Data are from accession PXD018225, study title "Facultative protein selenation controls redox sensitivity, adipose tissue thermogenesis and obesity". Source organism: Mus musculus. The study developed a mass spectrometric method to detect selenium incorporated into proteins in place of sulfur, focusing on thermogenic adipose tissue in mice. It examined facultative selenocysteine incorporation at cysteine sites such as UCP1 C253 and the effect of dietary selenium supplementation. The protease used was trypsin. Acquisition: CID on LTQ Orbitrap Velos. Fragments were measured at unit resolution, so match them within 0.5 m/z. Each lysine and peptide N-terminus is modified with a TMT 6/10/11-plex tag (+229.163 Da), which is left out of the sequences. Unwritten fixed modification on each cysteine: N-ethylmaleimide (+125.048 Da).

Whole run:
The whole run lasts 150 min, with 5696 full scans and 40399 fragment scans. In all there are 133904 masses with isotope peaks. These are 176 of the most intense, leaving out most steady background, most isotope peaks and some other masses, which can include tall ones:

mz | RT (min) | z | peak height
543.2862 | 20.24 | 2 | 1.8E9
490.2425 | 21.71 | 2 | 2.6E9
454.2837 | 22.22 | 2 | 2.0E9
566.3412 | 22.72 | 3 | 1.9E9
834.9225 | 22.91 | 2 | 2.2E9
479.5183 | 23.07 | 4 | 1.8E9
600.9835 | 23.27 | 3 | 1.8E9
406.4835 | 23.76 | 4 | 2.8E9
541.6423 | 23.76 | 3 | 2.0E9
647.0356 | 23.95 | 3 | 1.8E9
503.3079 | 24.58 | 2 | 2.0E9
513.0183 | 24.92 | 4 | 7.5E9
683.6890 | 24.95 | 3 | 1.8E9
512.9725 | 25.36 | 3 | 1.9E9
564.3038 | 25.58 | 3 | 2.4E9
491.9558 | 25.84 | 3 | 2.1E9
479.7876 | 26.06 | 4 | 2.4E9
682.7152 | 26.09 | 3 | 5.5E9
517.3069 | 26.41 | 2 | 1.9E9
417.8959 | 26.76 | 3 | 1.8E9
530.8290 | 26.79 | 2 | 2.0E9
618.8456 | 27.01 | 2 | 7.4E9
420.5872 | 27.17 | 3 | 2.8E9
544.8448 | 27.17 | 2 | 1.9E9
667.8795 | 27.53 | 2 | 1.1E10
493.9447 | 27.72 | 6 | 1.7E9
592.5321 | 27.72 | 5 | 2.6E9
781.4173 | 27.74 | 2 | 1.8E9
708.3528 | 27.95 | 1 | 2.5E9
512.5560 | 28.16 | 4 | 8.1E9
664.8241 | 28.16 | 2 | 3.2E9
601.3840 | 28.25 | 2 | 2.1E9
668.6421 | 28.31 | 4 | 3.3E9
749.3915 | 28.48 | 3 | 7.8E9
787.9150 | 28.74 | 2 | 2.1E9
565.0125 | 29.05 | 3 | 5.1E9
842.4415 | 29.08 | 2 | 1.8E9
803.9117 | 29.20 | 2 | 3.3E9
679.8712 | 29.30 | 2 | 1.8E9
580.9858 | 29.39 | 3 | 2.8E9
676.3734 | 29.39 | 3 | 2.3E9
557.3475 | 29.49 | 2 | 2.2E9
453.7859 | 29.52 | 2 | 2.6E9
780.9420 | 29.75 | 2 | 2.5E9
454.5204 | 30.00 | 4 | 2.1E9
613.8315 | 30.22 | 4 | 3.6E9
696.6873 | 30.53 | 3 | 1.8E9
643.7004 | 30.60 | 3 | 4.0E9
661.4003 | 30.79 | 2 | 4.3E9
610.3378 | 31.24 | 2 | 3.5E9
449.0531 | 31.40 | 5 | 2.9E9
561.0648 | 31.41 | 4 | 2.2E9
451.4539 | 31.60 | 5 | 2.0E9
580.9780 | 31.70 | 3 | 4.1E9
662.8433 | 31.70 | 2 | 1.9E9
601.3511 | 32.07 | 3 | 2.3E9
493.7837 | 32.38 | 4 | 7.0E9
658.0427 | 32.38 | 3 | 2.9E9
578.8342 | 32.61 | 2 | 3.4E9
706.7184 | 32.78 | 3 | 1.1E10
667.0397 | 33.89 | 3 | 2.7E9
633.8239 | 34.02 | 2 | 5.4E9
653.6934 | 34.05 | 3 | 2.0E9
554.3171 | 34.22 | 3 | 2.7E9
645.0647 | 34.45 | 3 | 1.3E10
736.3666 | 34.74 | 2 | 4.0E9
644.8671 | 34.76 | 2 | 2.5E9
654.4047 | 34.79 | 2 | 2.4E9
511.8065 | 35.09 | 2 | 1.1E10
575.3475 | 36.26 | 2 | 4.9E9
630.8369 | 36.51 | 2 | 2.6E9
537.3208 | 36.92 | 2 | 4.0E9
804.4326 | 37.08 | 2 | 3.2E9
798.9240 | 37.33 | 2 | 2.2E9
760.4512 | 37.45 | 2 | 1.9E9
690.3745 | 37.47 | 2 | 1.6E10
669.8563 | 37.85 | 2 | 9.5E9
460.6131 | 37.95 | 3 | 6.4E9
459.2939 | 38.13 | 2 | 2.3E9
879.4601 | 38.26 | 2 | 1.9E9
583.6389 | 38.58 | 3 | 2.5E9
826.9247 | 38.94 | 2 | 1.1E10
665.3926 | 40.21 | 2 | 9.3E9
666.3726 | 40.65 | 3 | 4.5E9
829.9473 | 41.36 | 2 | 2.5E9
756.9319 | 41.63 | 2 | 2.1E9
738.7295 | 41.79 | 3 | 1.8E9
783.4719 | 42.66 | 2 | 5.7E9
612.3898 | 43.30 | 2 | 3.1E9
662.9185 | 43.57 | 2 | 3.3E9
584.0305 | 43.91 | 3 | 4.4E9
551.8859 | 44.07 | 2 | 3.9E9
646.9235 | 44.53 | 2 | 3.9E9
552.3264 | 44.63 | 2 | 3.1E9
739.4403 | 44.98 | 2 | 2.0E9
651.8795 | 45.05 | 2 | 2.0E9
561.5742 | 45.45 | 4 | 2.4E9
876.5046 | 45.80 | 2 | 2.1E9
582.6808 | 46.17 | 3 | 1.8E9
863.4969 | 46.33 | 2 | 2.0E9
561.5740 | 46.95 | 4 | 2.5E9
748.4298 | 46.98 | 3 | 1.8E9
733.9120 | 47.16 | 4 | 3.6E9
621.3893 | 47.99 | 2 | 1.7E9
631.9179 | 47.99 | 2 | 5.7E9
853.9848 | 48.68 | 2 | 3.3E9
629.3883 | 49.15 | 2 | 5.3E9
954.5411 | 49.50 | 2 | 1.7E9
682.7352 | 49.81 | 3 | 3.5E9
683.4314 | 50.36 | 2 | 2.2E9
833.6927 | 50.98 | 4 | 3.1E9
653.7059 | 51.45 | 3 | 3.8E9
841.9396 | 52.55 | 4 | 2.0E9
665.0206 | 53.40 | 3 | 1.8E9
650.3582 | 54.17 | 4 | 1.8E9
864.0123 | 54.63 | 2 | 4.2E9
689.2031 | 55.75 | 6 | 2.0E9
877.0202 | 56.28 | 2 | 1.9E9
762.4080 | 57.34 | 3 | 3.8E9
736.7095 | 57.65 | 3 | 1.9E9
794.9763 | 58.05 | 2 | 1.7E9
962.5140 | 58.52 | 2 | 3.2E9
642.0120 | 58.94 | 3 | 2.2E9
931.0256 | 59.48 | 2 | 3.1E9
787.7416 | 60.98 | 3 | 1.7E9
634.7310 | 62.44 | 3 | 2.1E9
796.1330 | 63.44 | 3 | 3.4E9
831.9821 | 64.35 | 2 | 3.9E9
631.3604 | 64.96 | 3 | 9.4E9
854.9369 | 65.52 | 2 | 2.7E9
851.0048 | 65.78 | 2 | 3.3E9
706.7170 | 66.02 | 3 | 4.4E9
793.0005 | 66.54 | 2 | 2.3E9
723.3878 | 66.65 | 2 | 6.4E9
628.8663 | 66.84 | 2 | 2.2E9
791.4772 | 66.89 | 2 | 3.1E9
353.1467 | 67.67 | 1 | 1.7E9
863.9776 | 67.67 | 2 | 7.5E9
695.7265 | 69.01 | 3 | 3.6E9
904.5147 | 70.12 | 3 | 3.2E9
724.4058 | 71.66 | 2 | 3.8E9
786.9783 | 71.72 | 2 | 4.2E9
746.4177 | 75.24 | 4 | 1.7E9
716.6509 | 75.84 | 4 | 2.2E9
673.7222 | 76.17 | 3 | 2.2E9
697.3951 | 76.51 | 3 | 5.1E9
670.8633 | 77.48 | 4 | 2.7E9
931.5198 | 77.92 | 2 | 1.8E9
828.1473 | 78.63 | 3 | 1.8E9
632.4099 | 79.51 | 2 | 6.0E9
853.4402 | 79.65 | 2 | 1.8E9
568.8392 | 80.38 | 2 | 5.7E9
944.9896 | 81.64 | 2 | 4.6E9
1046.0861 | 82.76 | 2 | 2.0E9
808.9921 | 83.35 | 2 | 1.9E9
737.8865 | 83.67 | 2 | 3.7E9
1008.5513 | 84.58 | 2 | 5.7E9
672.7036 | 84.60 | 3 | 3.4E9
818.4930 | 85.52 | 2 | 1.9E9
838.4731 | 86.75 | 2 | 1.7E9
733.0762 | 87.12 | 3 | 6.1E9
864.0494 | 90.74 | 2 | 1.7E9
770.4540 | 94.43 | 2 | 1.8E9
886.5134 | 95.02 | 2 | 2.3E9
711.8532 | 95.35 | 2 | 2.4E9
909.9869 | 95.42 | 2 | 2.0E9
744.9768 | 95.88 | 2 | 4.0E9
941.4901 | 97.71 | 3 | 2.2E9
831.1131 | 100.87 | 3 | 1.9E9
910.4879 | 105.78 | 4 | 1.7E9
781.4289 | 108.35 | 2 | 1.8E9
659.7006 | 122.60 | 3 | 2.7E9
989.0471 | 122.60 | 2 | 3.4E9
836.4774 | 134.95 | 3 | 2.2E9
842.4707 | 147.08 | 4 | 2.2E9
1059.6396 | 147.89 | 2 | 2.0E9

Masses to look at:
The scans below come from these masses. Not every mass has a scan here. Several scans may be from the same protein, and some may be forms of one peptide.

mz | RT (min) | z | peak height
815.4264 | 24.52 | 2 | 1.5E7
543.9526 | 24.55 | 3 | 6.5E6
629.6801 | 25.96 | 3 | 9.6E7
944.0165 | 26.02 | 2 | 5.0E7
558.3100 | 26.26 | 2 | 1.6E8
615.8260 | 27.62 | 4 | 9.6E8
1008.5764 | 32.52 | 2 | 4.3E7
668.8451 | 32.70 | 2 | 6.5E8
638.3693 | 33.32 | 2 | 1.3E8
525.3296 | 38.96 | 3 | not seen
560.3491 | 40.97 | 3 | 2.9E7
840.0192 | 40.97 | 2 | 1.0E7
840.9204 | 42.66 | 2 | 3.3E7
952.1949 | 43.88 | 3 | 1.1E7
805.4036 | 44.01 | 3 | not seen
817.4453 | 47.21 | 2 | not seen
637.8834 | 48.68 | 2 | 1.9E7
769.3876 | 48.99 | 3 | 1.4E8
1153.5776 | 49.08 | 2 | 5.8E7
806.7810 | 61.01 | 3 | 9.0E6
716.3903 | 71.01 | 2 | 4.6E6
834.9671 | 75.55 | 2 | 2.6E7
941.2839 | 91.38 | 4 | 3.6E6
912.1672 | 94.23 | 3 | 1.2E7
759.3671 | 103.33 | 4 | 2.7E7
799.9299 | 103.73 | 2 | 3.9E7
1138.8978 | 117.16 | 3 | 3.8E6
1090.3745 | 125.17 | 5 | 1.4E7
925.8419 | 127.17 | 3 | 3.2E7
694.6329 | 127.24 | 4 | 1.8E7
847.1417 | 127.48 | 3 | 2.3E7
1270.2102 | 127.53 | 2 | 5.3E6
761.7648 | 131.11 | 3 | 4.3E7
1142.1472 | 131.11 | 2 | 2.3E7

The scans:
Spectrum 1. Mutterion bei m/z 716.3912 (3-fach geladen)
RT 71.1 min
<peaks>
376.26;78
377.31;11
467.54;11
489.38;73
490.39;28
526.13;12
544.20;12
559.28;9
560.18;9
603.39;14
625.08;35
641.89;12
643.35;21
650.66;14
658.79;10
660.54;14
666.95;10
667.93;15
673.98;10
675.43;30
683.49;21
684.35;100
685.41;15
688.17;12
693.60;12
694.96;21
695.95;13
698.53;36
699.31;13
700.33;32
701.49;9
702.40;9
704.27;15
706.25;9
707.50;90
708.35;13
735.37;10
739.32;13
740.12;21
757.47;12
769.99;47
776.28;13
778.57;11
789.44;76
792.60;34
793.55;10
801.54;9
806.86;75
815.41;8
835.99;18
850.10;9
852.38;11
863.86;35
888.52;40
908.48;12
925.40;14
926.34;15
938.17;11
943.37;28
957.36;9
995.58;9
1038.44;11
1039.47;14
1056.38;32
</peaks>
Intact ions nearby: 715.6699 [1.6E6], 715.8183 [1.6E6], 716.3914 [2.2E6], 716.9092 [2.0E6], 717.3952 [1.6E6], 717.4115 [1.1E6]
Peptide: no reliable match

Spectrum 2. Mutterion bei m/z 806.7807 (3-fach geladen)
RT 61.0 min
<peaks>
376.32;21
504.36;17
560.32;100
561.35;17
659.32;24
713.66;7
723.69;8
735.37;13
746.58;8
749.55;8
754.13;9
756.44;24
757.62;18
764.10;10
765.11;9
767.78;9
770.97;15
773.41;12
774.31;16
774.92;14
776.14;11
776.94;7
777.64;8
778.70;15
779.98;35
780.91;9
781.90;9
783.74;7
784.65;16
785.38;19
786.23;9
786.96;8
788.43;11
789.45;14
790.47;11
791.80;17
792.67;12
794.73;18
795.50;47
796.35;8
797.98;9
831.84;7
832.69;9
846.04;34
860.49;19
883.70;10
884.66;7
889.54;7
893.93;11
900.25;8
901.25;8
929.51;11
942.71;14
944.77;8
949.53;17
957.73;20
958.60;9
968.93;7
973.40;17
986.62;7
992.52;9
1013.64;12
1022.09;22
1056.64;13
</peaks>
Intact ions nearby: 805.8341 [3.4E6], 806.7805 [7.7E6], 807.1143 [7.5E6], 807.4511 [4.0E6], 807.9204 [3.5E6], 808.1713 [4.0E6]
Peptide: QIDGIGSGVNFQLNNQQK [confident, 99%]
Marked peaks: y(1) 376.32, y(2) 504.36, b(11)++ 659.32, b(12)++ 723.69, y(4) 746.58, b(5) 756.44, b(13)++ 779.98, b(6)-H2O 795.50, b(6)-H2O isotope 796.35, y(13)++ 831.84, y(5) 860.49, b(15)++ 893.93, a(8) 929.51, b(17)++ or y(17)-H2O++ 1022.09, b(9) 1056.64

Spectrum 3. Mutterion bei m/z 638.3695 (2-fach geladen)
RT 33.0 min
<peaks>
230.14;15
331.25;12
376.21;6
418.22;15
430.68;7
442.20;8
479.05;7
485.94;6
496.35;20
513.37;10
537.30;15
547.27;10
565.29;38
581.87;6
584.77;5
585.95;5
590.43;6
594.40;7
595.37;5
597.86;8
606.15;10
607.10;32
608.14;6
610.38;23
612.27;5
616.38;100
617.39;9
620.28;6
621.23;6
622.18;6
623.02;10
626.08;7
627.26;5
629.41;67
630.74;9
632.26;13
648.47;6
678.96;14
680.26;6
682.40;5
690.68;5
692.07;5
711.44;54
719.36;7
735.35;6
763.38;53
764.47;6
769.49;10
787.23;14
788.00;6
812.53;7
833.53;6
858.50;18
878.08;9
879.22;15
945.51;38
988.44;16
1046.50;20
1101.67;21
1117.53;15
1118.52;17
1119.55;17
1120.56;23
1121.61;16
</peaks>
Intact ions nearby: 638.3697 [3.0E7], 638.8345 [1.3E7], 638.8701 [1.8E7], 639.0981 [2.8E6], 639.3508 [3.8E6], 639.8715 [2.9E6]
Peptide: TSFPTPQLR [confident, 99%]
Marked peaks: b(1) 331.25, b(2) 418.22, y(4)-NH3 496.35, y(4) 513.37, a(3) 537.30, b(3)-H2O 547.27, b(3) 565.29, precursor-H2O++ 629.41, y(6) 711.44, b(5) 763.38, b(5) isotope 764.47, y(7) 858.50, y(8) 945.51, b(7) 988.44, b(8) 1101.67

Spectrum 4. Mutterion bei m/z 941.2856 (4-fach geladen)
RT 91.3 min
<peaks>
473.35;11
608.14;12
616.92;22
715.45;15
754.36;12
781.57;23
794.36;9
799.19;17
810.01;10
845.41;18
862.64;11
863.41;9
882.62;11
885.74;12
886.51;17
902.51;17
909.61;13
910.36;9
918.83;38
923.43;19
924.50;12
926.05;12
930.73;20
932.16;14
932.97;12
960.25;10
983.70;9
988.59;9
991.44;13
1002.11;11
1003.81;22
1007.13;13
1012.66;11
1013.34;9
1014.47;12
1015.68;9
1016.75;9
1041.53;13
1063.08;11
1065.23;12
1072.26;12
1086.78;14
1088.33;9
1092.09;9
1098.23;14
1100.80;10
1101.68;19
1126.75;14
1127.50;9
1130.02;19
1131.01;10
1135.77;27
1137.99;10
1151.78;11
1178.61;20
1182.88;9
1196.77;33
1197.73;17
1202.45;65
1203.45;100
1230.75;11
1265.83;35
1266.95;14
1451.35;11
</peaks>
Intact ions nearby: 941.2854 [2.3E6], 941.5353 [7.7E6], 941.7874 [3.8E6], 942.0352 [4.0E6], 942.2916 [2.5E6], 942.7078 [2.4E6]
Peptide: QLSSTIEELKQQNQDTLDQLEKEK [confident, 99%]
Marked peaks: y(6)++ 616.92, y(9)++ 781.57, y(3) 862.64, y(12)++ 960.25, b(7) 988.59, y(4) 991.44, y(5)-H2O or b(22)+++ 1086.78, y(14)++ 1088.33, y(22)+++ 1098.23, b(16)++ 1151.78, b(9) 1230.75, b(18)++ 1265.83

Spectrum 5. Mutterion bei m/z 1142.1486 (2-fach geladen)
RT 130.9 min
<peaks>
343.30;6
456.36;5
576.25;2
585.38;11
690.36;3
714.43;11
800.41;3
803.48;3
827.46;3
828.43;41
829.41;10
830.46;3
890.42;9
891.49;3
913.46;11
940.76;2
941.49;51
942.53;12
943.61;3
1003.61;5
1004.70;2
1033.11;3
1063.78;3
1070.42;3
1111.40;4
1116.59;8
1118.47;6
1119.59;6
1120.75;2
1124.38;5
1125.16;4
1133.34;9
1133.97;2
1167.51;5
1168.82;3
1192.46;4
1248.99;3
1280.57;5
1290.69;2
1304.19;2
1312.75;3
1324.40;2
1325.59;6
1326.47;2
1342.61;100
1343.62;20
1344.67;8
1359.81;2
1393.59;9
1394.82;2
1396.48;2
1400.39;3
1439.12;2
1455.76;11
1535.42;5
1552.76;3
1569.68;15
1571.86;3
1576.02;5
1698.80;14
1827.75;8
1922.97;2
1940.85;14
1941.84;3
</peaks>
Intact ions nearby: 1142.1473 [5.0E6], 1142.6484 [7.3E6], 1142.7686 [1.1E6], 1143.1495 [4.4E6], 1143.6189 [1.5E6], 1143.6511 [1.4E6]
Peptide: IIEENIPELLSLNLSSNR [confident, 99%]
Marked peaks: b(1) 343.30, b(2) 456.36, y(5) 576.25, b(3) 585.38, y(6) 690.36, b(4) 714.43, a(5) 800.41, y(7) 803.48, b(5) 828.43, b(5) isotope 829.41, y(8) 890.42, y(8) isotope 891.49, a(6) 913.46, b(6) 941.49, b(6) isotope 942.53, y(9) 1003.61, y(9) isotope 1004.70, y(10) 1116.59, precursor-H2O++ 1133.34, b(8) 1167.51, b(9) 1280.57, y(12)-NH3 1325.59, y(12)-NH3 isotope 1326.47, y(12) 1342.61, y(12) isotope 1343.62, b(10) 1393.59, y(13) 1455.76, y(14)-NH3 1552.76, y(14) 1569.68, b(12)-H2O 1576.02, y(15) 1698.80, y(16) 1827.75, y(17)-H2O 1922.97, y(17) 1940.85, y(17) isotope 1941.84

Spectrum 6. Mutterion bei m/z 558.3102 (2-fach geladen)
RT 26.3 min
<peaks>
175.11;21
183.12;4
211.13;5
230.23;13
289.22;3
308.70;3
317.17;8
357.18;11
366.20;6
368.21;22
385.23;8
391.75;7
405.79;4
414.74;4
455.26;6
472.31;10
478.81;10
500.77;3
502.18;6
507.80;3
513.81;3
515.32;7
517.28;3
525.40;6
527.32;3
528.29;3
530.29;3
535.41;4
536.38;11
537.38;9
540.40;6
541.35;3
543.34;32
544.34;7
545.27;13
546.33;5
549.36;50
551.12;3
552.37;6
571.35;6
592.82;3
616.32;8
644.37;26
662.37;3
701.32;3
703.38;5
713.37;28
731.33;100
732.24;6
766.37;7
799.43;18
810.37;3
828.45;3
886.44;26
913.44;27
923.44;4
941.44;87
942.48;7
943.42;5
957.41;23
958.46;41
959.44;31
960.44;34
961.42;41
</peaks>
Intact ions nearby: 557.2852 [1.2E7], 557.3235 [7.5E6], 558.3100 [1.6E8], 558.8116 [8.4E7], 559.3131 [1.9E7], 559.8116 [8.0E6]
Peptide: SCVSPLR [confident, 99%]
Marked peaks: y(1) 175.11, a(1) 289.22, b(1) 317.17, y(3)-NH3 368.21, y(3) 385.23, y(4)-NH3 455.26, y(4) 472.31, a(2) 517.28, b(2)-H2O 527.32, b(2) 545.27, b(2) isotope 546.33, precursor-H2O++ 549.36, y(5) 571.35, a(3) 616.32, b(3) 644.37, a(4) 703.38, b(4)-H2O 713.37, b(4) 731.33, b(4) isotope 732.24, y(6) 799.43, b(5)-H2O 810.37, b(5) 828.45, b(6)-H2O 923.44, b(6) 941.44, b(6) isotope 942.48

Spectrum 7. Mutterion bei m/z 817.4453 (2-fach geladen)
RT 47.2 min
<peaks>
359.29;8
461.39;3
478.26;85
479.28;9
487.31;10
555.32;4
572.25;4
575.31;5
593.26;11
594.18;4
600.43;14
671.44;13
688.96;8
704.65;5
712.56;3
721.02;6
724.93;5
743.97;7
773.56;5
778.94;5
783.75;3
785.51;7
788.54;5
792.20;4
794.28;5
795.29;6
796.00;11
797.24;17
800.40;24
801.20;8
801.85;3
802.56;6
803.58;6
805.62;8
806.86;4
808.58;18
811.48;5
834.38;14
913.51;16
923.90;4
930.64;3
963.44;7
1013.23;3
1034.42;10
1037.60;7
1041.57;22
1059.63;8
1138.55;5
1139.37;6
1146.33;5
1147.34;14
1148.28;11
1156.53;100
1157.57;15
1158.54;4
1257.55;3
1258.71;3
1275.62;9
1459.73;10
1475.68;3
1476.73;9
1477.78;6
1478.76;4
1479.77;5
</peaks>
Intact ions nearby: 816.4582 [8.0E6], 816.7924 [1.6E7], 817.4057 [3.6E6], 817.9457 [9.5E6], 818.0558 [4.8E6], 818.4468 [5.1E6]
Peptide: EQLAELQN[+0.9840]GFVR [confident, 99%]
Marked peaks: b(1) 359.29, y(4) 478.26, y(4) isotope 479.28, b(2) 487.31, a(3) 572.25, y(5)-H2O 575.31, y(5) 593.26, y(5) isotope 594.18, b(3) 600.43, b(4) 671.44, b(5) 800.40, precursor-H2O++ 808.58, y(7) 834.38, b(6) 913.51, y(8) 963.44, y(9) 1034.42, b(7) 1041.57, b(8)-H2O 1138.55, b(8) 1156.53, b(8) isotope 1157.57, y(11)-H2O 1257.55, y(11) 1275.62, b(11) 1459.73

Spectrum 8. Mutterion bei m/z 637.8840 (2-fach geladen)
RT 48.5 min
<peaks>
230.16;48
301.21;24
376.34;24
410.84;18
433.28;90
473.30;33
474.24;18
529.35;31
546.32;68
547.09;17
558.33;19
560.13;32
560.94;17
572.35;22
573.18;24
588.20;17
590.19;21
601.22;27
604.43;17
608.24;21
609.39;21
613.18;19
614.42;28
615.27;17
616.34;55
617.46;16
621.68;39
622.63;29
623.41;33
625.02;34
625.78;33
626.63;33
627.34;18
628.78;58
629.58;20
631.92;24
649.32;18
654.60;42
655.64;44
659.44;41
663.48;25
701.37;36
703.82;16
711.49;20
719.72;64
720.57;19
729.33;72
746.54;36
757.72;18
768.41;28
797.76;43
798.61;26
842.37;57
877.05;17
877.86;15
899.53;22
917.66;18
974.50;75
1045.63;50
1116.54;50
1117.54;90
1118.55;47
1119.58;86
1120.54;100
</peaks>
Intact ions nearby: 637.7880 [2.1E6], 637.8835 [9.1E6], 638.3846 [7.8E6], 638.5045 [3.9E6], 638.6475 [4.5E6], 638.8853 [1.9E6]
Peptide: ACSLLGK [confident, 99%]
Marked peaks: b(1) 301.21, y(1) 376.34, y(2) 433.28, b(2) or y(3)-NH3 529.35, y(3) 546.32, a(3) 588.20, b(3) 616.34, b(3) isotope 617.46, precursor-H2O++ 628.78, y(4) 659.44, b(4) 729.33, y(5) 746.54, b(5) 842.37, b(6) 899.53, y(6) 974.50

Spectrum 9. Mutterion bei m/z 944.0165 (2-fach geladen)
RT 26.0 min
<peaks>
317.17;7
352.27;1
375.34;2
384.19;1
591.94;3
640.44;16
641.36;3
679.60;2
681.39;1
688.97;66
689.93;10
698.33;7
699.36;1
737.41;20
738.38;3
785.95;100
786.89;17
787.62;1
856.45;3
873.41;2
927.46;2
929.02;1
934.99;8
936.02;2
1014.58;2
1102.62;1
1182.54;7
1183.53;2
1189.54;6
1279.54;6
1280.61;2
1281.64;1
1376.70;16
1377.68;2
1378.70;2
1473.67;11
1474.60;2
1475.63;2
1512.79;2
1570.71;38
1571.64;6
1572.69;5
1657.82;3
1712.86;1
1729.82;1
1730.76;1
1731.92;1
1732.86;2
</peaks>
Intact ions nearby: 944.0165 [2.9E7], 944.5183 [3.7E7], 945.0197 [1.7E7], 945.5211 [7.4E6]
Peptide: SPPPPPASAASPPESLR [confident, 99%]
Marked peaks: b(1) 317.17, y(12)++ 591.94, y(13)++ 640.44, y(14)++ 688.97, y(6) 698.33, y(6) isotope 699.36, y(15)++ 737.41, y(16)++ 785.95, b(7) 873.41, y(9) 927.46, precursor-H2O++ 934.99, b(10) 1102.62, y(12) 1182.54, y(12) isotope 1183.53, b(11) 1189.54, y(13) 1279.54, y(13) isotope 1280.61, y(14) 1376.70, y(14) isotope 1377.68, y(15) 1473.67, y(15) isotope 1474.60, b(14) 1512.79, y(16) 1570.71, y(16) isotope 1571.64, b(16) 1712.86

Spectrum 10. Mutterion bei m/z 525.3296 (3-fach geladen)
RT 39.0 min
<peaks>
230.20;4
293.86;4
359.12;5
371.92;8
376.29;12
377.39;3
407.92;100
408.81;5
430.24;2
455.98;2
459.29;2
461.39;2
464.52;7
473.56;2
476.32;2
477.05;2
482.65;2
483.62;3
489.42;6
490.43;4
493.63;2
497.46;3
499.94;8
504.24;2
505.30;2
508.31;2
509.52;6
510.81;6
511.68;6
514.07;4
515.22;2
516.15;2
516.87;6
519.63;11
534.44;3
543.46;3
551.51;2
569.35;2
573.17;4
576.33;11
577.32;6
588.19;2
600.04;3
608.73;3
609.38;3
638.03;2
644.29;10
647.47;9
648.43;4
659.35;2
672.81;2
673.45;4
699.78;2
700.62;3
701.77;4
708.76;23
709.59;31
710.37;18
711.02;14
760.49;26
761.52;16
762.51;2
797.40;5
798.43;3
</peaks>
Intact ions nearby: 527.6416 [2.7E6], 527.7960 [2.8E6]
Peptide: AERLDLASLK [confident, 99%]
Marked peaks: y(5)-H2O++ 371.92, y(1) 376.29, y(1) isotope 377.39, b(5)++ 407.92, b(2) 430.24, y(2) 489.42, precursor-H2O+++ 519.63, b(3)-NH3 569.35, y(3) 576.33, y(4) 647.47, y(4) isotope 648.43, y(5) 760.49, y(5) isotope 761.52

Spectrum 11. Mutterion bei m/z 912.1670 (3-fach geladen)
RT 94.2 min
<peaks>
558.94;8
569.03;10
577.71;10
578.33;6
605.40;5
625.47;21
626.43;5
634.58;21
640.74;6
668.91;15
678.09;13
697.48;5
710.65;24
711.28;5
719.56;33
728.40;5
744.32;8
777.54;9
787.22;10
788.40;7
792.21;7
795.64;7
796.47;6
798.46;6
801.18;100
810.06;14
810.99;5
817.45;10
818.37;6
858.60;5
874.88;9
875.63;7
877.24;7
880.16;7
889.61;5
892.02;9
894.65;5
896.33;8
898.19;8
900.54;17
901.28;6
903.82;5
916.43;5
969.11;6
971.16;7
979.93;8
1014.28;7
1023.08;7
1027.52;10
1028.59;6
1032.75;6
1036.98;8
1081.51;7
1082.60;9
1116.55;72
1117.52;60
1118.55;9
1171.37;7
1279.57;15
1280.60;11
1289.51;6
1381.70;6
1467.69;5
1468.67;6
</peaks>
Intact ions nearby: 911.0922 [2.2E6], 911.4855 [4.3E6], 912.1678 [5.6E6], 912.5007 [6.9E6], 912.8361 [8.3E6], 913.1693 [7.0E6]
Peptide: EMDIVVHTLSTYPELNSSIK [confident, 99%]
Marked peaks: b(8)++ 577.71, b(3) 605.40, b(9)-H2O++ 625.47, b(9)++ 634.58, b(10)-H2O++ 668.91, b(10)++ 678.09, b(11)-H2O++ 719.56, b(11)++ 728.40, y(5) 777.54, b(12)-H2O++ 801.18, b(12)++ 810.06, b(5) 817.45, b(5) isotope 818.37, b(13)++ 858.60, b(6) 916.43, b(16)-H2O++ 1027.52, y(8) 1116.55, y(8) isotope 1117.52, y(9) 1279.57, y(9) isotope 1280.60, y(11) 1467.69, y(11) isotope 1468.67

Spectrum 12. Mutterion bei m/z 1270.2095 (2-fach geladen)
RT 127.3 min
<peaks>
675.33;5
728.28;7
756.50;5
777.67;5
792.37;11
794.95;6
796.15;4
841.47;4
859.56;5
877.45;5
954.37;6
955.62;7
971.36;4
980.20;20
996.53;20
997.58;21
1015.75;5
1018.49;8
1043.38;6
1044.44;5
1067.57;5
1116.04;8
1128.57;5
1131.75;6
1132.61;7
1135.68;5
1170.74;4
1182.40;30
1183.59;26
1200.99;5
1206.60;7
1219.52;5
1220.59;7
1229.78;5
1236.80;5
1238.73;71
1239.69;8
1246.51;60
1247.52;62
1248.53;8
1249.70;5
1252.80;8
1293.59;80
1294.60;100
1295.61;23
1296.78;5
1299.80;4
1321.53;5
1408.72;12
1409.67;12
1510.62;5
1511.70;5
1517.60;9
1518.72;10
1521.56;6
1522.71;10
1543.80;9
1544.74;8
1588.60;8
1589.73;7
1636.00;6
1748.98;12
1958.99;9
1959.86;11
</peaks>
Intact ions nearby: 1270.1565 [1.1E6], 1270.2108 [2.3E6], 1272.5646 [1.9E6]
Peptide: NM[+15.9949]VSDLLIDPSLPPQVISSLR [probable, 90%]
Marked peaks: b(5) 792.37, a(6) 877.45, y(9) 996.53, b(7) 1018.49, b(9) 1246.51, y(12) 1293.59, y(13) 1408.72, y(13) isotope 1409.67, b(12) 1543.80, b(12) isotope 1544.74

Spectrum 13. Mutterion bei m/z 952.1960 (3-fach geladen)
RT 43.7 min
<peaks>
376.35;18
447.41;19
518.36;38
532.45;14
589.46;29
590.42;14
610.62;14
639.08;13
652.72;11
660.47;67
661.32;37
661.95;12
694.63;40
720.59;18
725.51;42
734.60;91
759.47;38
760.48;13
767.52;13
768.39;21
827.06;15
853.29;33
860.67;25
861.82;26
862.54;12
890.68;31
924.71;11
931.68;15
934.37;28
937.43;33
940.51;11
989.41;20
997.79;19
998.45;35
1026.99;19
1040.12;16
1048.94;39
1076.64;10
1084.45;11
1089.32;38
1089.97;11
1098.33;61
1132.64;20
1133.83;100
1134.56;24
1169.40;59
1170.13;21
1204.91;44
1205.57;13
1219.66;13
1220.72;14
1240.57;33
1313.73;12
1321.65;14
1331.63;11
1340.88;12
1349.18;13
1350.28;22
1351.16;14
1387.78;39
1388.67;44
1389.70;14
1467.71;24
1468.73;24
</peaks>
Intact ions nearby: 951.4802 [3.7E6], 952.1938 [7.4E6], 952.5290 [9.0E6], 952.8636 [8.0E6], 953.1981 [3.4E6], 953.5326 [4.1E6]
Peptide: SMKEEGVTFPSAGSQTVAAAAK [confident, 99%]
Marked peaks: y(1) 376.35, y(2) 447.41, y(3) 518.36, b(5)++ 532.45, y(4) 589.46, y(4) isotope 590.42, b(7)++ 610.62, y(5) 660.47, y(5) isotope 661.32, y(13)++ 694.63, b(9)++ 734.60, y(6) 759.47, y(6) isotope 760.48, y(14)++ 768.39, y(7) 860.67, b(12)++ 861.82, b(13)++ 890.68, b(15)++ 998.45, b(16)++ 1048.94, b(17)-H2O++ 1089.32, b(17)++ 1098.33, y(10) 1132.64, b(18)++ 1133.83, b(19)++ 1169.40, b(20)++ 1204.91, b(7) 1219.66, b(21)++ 1240.57, y(13) 1387.78, b(9) 1467.71, b(9) isotope 1468.73

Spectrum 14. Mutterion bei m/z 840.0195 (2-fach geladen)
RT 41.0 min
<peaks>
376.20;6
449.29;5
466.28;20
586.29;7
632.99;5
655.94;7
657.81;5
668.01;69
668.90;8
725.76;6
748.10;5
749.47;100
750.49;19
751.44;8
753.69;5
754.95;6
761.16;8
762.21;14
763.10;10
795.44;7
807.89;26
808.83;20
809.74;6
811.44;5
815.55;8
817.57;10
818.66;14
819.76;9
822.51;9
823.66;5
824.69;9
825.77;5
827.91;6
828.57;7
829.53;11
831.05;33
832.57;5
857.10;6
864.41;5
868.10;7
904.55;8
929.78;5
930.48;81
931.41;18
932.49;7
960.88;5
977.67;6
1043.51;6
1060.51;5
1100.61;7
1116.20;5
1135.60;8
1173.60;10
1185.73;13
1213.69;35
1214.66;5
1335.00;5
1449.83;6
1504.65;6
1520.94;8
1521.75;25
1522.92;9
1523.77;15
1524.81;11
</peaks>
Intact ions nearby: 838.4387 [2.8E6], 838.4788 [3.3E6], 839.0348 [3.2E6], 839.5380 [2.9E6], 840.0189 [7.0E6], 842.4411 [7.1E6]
Peptide: DKIDIGLPPPR [confident, 99%]
Marked peaks: y(4)-NH3 449.29, y(4) 466.28, y(10)++ 668.01, y(7) 749.47, y(7) isotope 750.49, b(3) 815.55, precursor-H2O++ 831.05, y(8) 864.41, b(4) 930.48, b(4) isotope 931.41, y(9) 977.67, b(5) 1043.51, b(6) 1100.61, a(7) 1185.73, b(7) 1213.69, b(7) isotope 1214.66, y(10) 1335.00

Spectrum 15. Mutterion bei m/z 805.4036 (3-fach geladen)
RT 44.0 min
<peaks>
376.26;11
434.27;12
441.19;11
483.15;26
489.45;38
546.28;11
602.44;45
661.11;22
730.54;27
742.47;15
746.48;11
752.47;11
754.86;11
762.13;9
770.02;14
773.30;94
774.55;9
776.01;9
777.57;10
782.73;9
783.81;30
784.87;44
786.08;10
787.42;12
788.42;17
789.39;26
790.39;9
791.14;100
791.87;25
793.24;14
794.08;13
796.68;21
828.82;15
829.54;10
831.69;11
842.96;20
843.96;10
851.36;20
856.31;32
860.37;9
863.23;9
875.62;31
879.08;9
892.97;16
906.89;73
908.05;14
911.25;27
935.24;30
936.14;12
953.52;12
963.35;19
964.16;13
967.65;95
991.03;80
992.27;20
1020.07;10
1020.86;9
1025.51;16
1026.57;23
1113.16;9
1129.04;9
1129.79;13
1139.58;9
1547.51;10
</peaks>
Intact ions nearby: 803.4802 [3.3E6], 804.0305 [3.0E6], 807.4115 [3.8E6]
Peptide: NSDSNLCSSCGHQILK [confident, 99%]
Marked peaks: y(1) 376.26, y(5)++ 434.27, y(2) 489.45, b(3) 546.28, y(3) 602.44, y(4) 730.54, b(12)++ 842.96, b(6) 860.37, b(13)++ 906.89, y(13)++ 935.24, b(14)++ 963.35, b(15)++ 1020.07, b(11) 1547.51

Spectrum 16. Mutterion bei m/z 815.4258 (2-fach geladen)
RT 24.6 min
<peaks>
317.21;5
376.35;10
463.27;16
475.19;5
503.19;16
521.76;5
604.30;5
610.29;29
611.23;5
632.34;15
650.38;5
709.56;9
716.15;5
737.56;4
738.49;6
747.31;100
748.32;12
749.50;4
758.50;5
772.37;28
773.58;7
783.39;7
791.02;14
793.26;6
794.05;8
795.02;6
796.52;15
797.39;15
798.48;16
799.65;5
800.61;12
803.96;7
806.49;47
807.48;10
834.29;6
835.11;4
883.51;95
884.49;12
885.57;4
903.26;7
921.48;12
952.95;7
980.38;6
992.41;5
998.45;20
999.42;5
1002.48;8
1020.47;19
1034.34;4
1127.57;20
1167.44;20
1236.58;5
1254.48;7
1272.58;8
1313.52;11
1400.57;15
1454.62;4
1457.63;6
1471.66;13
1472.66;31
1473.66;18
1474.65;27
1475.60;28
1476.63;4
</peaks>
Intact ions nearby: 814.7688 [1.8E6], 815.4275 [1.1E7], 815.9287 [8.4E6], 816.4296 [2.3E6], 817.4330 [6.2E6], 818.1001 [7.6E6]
Peptide: SGEEDSSVFSK [confident, 99%]
Marked peaks: b(1) 317.21, y(1) 376.35, y(2) 463.27, a(3) 475.19, b(3) 503.19, a(4) 604.30, y(3) 610.29, y(3) isotope 611.23, b(4) 632.34, y(4) 709.56, b(5) 747.31, b(5) isotope 748.32, y(5) 796.52, precursor-H2O++ 806.49, b(6) 834.29, y(6) 883.51, y(6) isotope 884.49, b(7)-H2O 903.26, b(7) 921.48, y(7)-H2O 980.38, a(8) 992.41, y(7) 998.45, y(7) isotope 999.42, b(8)-H2O 1002.48, b(8) 1020.47, y(8) 1127.57, b(9) 1167.44, b(10)-H2O 1236.58, b(10) 1254.48, y(10) 1313.52

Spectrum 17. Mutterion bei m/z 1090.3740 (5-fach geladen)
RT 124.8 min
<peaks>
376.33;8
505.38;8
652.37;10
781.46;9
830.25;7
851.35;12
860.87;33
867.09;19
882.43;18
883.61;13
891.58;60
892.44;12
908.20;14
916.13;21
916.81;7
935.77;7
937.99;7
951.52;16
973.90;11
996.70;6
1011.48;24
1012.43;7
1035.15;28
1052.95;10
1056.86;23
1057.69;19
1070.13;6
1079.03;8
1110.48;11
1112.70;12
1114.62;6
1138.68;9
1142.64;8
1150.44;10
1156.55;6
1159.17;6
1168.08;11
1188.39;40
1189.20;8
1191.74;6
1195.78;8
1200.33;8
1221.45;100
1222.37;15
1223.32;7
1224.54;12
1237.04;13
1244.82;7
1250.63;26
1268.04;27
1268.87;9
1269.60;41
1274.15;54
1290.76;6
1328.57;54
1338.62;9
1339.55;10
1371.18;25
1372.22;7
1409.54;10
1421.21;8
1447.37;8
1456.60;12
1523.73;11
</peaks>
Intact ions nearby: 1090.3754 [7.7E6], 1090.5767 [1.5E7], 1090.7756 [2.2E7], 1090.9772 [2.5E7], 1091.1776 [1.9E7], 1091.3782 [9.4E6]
Peptide: SGINPFDSQEAKPYKNDPEILAMTNLVSAYQNNDITEFEK [confident, 99%]
Marked peaks: y(1) 376.33, y(2) 505.38, y(3) 652.37, y(4) 781.46, b(12)++ 867.09, y(5) 882.43, y(5) isotope 883.61, b(20)+++ 973.90, b(21)+++ 1011.48, b(22)+++ 1035.15, y(7) 1110.48, b(25)+++ 1150.44, b(26)+++ 1188.39, b(27)+++ 1221.45, y(8) 1224.54, b(29)+++ 1274.15, y(9) 1338.62, y(9) isotope 1339.55

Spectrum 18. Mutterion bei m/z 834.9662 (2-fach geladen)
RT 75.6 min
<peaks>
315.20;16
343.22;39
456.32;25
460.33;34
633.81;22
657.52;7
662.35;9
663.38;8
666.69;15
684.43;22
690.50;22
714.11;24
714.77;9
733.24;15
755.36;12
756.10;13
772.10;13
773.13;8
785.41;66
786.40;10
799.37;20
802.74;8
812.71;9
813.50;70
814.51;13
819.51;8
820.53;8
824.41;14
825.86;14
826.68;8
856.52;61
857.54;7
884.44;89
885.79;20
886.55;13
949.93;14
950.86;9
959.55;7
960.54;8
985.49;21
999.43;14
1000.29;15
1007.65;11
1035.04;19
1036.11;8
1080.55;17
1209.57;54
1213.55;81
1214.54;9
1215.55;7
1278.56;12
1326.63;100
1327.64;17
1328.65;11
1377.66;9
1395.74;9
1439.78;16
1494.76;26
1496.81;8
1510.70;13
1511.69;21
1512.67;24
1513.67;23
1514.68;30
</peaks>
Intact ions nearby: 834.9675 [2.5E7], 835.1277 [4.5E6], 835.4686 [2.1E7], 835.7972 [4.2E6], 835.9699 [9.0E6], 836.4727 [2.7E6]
Peptide: ILCEAPVESVVR [confident, 99%]
Marked peaks: a(1) 315.20, b(1) 343.22, b(2) 456.32, y(4) 460.33, b(3) 684.43, y(7) 785.41, y(7) isotope 786.40, b(4) 813.50, b(4) isotope 814.51, precursor-H2O++ 825.86, y(8) 856.52, y(8) isotope 857.54, b(5) 884.44, y(9) 985.49, b(7) 1080.55, b(8) 1209.57, y(10) 1213.55, y(10) isotope 1214.54, b(9)-H2O 1278.56, y(11) 1326.63, y(11) isotope 1327.64, b(10)-H2O 1377.66, b(10) 1395.74, b(11) 1494.76

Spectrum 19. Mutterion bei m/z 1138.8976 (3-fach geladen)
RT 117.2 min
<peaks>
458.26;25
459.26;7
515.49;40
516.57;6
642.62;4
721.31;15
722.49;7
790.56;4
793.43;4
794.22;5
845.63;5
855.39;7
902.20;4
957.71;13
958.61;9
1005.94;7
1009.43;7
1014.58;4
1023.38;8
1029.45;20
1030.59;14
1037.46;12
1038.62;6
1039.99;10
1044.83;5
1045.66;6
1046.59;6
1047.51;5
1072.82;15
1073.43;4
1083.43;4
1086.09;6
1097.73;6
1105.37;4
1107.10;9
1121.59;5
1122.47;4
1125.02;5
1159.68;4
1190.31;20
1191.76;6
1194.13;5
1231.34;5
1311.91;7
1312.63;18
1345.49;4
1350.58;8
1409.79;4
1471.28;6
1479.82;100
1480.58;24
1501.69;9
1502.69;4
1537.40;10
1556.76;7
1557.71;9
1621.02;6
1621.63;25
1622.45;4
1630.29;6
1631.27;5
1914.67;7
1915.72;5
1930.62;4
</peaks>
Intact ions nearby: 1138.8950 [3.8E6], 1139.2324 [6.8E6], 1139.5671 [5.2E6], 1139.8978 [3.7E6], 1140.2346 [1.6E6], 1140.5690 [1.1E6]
Peptide: IN[+0.9840]SFTPFPGFYPCSEVEDPVEKGDR [likely, 75%]
Marked peaks: b(2) 458.26, b(2) isotope 459.26, y(7)++ 515.49, b(5) 793.43, y(7) 1029.45, y(7) isotope 1030.59, b(7) 1037.46, b(7) isotope 1038.62, y(11) or b(11) 1501.69

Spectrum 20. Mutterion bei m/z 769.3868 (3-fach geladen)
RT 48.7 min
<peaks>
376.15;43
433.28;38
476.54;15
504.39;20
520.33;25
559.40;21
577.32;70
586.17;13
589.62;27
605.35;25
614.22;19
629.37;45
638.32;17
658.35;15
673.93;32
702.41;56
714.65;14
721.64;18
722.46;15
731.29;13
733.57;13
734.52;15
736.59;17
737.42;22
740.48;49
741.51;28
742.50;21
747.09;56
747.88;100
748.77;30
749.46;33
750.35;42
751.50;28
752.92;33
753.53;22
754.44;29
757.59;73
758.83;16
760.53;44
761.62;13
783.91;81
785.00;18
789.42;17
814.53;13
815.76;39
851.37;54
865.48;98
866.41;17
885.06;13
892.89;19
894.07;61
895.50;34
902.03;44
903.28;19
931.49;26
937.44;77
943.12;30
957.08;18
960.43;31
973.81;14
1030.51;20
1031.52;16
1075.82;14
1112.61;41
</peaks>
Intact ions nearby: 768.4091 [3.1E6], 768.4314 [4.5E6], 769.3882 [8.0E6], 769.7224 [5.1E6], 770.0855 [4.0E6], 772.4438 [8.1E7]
Peptide: SSCVSLGESAAGYYGSGK [confident, 99%]
Marked peaks: y(1) or a(2) 376.15, y(2) 433.28, y(3) 520.33, b(8)++ or y(4)-H2O 559.40, y(4) 577.32, b(3)-H2O 614.22, b(10)-H2O++ 629.37, b(10)++ 638.32, b(11)++ 673.93, b(12)++ 702.41, b(4) 731.29, y(5) 740.48, y(5) isotope 741.51, b(13)++ 783.91, b(14)++ 865.48, b(15)-H2O++ 885.06, b(15)++ 894.07, b(6) 931.49, b(16)++ 937.44, b(17)-H2O++ 957.08, y(7) 960.43, y(8) 1031.52

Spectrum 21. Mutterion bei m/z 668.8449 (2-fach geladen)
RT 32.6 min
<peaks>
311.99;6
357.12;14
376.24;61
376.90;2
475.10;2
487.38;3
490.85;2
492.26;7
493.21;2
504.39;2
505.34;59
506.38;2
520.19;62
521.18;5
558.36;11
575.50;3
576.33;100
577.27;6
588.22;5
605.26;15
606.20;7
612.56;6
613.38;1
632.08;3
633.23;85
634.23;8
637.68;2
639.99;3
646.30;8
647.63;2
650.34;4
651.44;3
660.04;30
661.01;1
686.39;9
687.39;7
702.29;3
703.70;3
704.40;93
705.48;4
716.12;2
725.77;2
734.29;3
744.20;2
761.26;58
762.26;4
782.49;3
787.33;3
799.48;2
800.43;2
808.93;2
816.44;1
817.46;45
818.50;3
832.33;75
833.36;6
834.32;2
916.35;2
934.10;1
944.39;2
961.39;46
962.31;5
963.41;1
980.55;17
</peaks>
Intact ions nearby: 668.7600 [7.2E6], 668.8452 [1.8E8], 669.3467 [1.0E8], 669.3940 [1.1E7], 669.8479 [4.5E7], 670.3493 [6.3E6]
Peptide: unidentified

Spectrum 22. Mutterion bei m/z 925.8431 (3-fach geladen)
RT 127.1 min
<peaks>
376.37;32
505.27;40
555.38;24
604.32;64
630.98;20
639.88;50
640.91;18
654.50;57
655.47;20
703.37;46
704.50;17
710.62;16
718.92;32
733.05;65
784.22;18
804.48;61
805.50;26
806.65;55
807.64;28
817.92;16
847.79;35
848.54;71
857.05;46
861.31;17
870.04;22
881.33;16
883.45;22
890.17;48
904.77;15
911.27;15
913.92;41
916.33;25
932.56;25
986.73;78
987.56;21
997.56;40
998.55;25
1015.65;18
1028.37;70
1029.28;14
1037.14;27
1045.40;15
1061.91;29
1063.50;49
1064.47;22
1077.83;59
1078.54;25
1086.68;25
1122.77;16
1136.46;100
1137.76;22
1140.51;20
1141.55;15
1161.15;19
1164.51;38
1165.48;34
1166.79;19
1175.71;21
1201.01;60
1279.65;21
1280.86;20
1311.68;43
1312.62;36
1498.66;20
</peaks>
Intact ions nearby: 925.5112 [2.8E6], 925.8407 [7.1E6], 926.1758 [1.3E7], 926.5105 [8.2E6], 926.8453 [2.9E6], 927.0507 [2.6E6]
Peptide: LLVVPMDGSHWFTMQTVVEK [confident, 99%]
Marked peaks: y(1) 376.37, y(2) 505.27, b(3) 555.38, y(3) 604.32, b(10)-H2O++ 630.98, b(10)++ 639.88, b(4) 654.50, b(4) isotope 655.47, y(4) 703.37, y(4) isotope 704.50, b(11)++ 733.05, y(5) 804.48, y(5) isotope 805.50, b(12)++ 806.65, y(11)++ 817.92, b(13)++ 857.05, y(12)++ 861.31, y(13)++ 890.17, y(6) 932.56, b(15)++ 986.73, b(7) 997.56, b(7) isotope 998.55, b(16)++ 1037.14, y(16)++ 1061.91, y(7) 1063.50, y(7) isotope 1064.47, b(17)++ 1086.68, b(18)++ 1136.46, y(8) 1164.51, y(8) isotope 1165.48, b(19)++ 1201.01, y(9) 1311.68, y(9) isotope 1312.62

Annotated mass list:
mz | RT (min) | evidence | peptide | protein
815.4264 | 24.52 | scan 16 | SGEEDSSVFSK | Pde3b
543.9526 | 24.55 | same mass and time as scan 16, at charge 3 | SGEEDSSVFSK | Pde3b
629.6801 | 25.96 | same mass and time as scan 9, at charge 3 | SPPPPPASAASPPESLR | Pde3b
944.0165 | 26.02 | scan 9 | SPPPPPASAASPPESLR | Pde3b
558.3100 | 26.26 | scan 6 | SCVSPLR | Pde3b
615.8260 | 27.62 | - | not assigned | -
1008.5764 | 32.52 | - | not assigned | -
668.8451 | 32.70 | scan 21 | not assigned | -
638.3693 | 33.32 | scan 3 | TSFPTPQLR | Pde3b
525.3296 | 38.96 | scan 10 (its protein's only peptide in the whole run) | AERLDLASLK | Rdh13 (rests on one peptide)
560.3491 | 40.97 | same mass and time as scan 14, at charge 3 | DKIDIGLPPPR | Mrpl38
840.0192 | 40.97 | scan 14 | DKIDIGLPPPR | Mrpl38
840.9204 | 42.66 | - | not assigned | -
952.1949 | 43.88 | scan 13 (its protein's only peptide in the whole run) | SMKEEGVTFPSAGSQTVAAAAK | Stam2 (rests on one peptide)
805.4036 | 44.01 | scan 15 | NSDSNLCSSCGHQILK | Pde3b
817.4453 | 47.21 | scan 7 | EQLAELQN[+0.9840]GFVR | Golga2
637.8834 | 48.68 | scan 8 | ACSLLGK | Dars2
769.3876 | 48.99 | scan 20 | SSCVSLGESAAGYYGSGK | Pde3b
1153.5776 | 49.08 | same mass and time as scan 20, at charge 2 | SSCVSLGESAAGYYGSGK | Pde3b
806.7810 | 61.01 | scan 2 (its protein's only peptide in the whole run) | QIDGIGSGVNFQLNNQQK | Fbxo4 (rests on one peptide)
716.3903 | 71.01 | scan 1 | not assigned | -
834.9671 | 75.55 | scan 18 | ILCEAPVESVVR | Dars2
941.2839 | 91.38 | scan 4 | QLSSTIEELKQQNQDTLDQLEKEK | Golga2
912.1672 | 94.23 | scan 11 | EMDIVVHTLSTYPELNSSIK | Vps26b
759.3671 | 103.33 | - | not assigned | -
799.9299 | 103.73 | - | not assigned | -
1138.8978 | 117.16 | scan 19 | IN[+0.9840]SFTPFPGFYPCSEVEDPVEKGDR (uncertain) | Pde3b, if the peptide is right
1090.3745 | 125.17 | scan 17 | SGINPFDSQEAKPYKNDPEILAMTNLVSAYQNNDITEFEK | Cops2
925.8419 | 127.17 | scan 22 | LLVVPMDGSHWFTMQTVVEK | Ugt1a7
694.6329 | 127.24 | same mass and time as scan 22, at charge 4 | LLVVPMDGSHWFTMQTVVEK | Ugt1a7
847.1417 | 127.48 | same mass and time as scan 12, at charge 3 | NM[+15.9949]VSDLLIDPSLPPQVISSLR | Pde3b
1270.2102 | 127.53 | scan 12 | NM[+15.9949]VSDLLIDPSLPPQVISSLR | Pde3b
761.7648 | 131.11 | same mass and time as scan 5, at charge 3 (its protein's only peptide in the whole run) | IIEENIPELLSLNLSSNR | Nxf1 (rests on one peptide)
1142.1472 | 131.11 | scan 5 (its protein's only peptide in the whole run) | IIEENIPELLSLNLSSNR | Nxf1 (rests on one peptide)

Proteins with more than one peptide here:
- Scans 3, 6, 9, 12, 15, 16 and 20: 7 peptides of cGMP-inhibited 3',5'-cyclic phosphodiesterase 3B (Pde3b, Q61409). These scans cover residues 15-31, 37-43, 273-290, 339-359, 410-418, 549-564 and 581-591 of its 1100 residues. Scan 19 may belong here too.
- Scans 4 and 7: 2 peptides of Golgin subfamily A member 2 (Golga2, Q921M4). These scans cover residues 175-198 and 547-558 of its 999 residues.
- Scans 8 and 18: 2 peptides of Aspartate--tRNA ligase, mitochondrial (Dars2, Q8BIP0). These scans cover residues 105-116 and 447-453 of its 653 residues.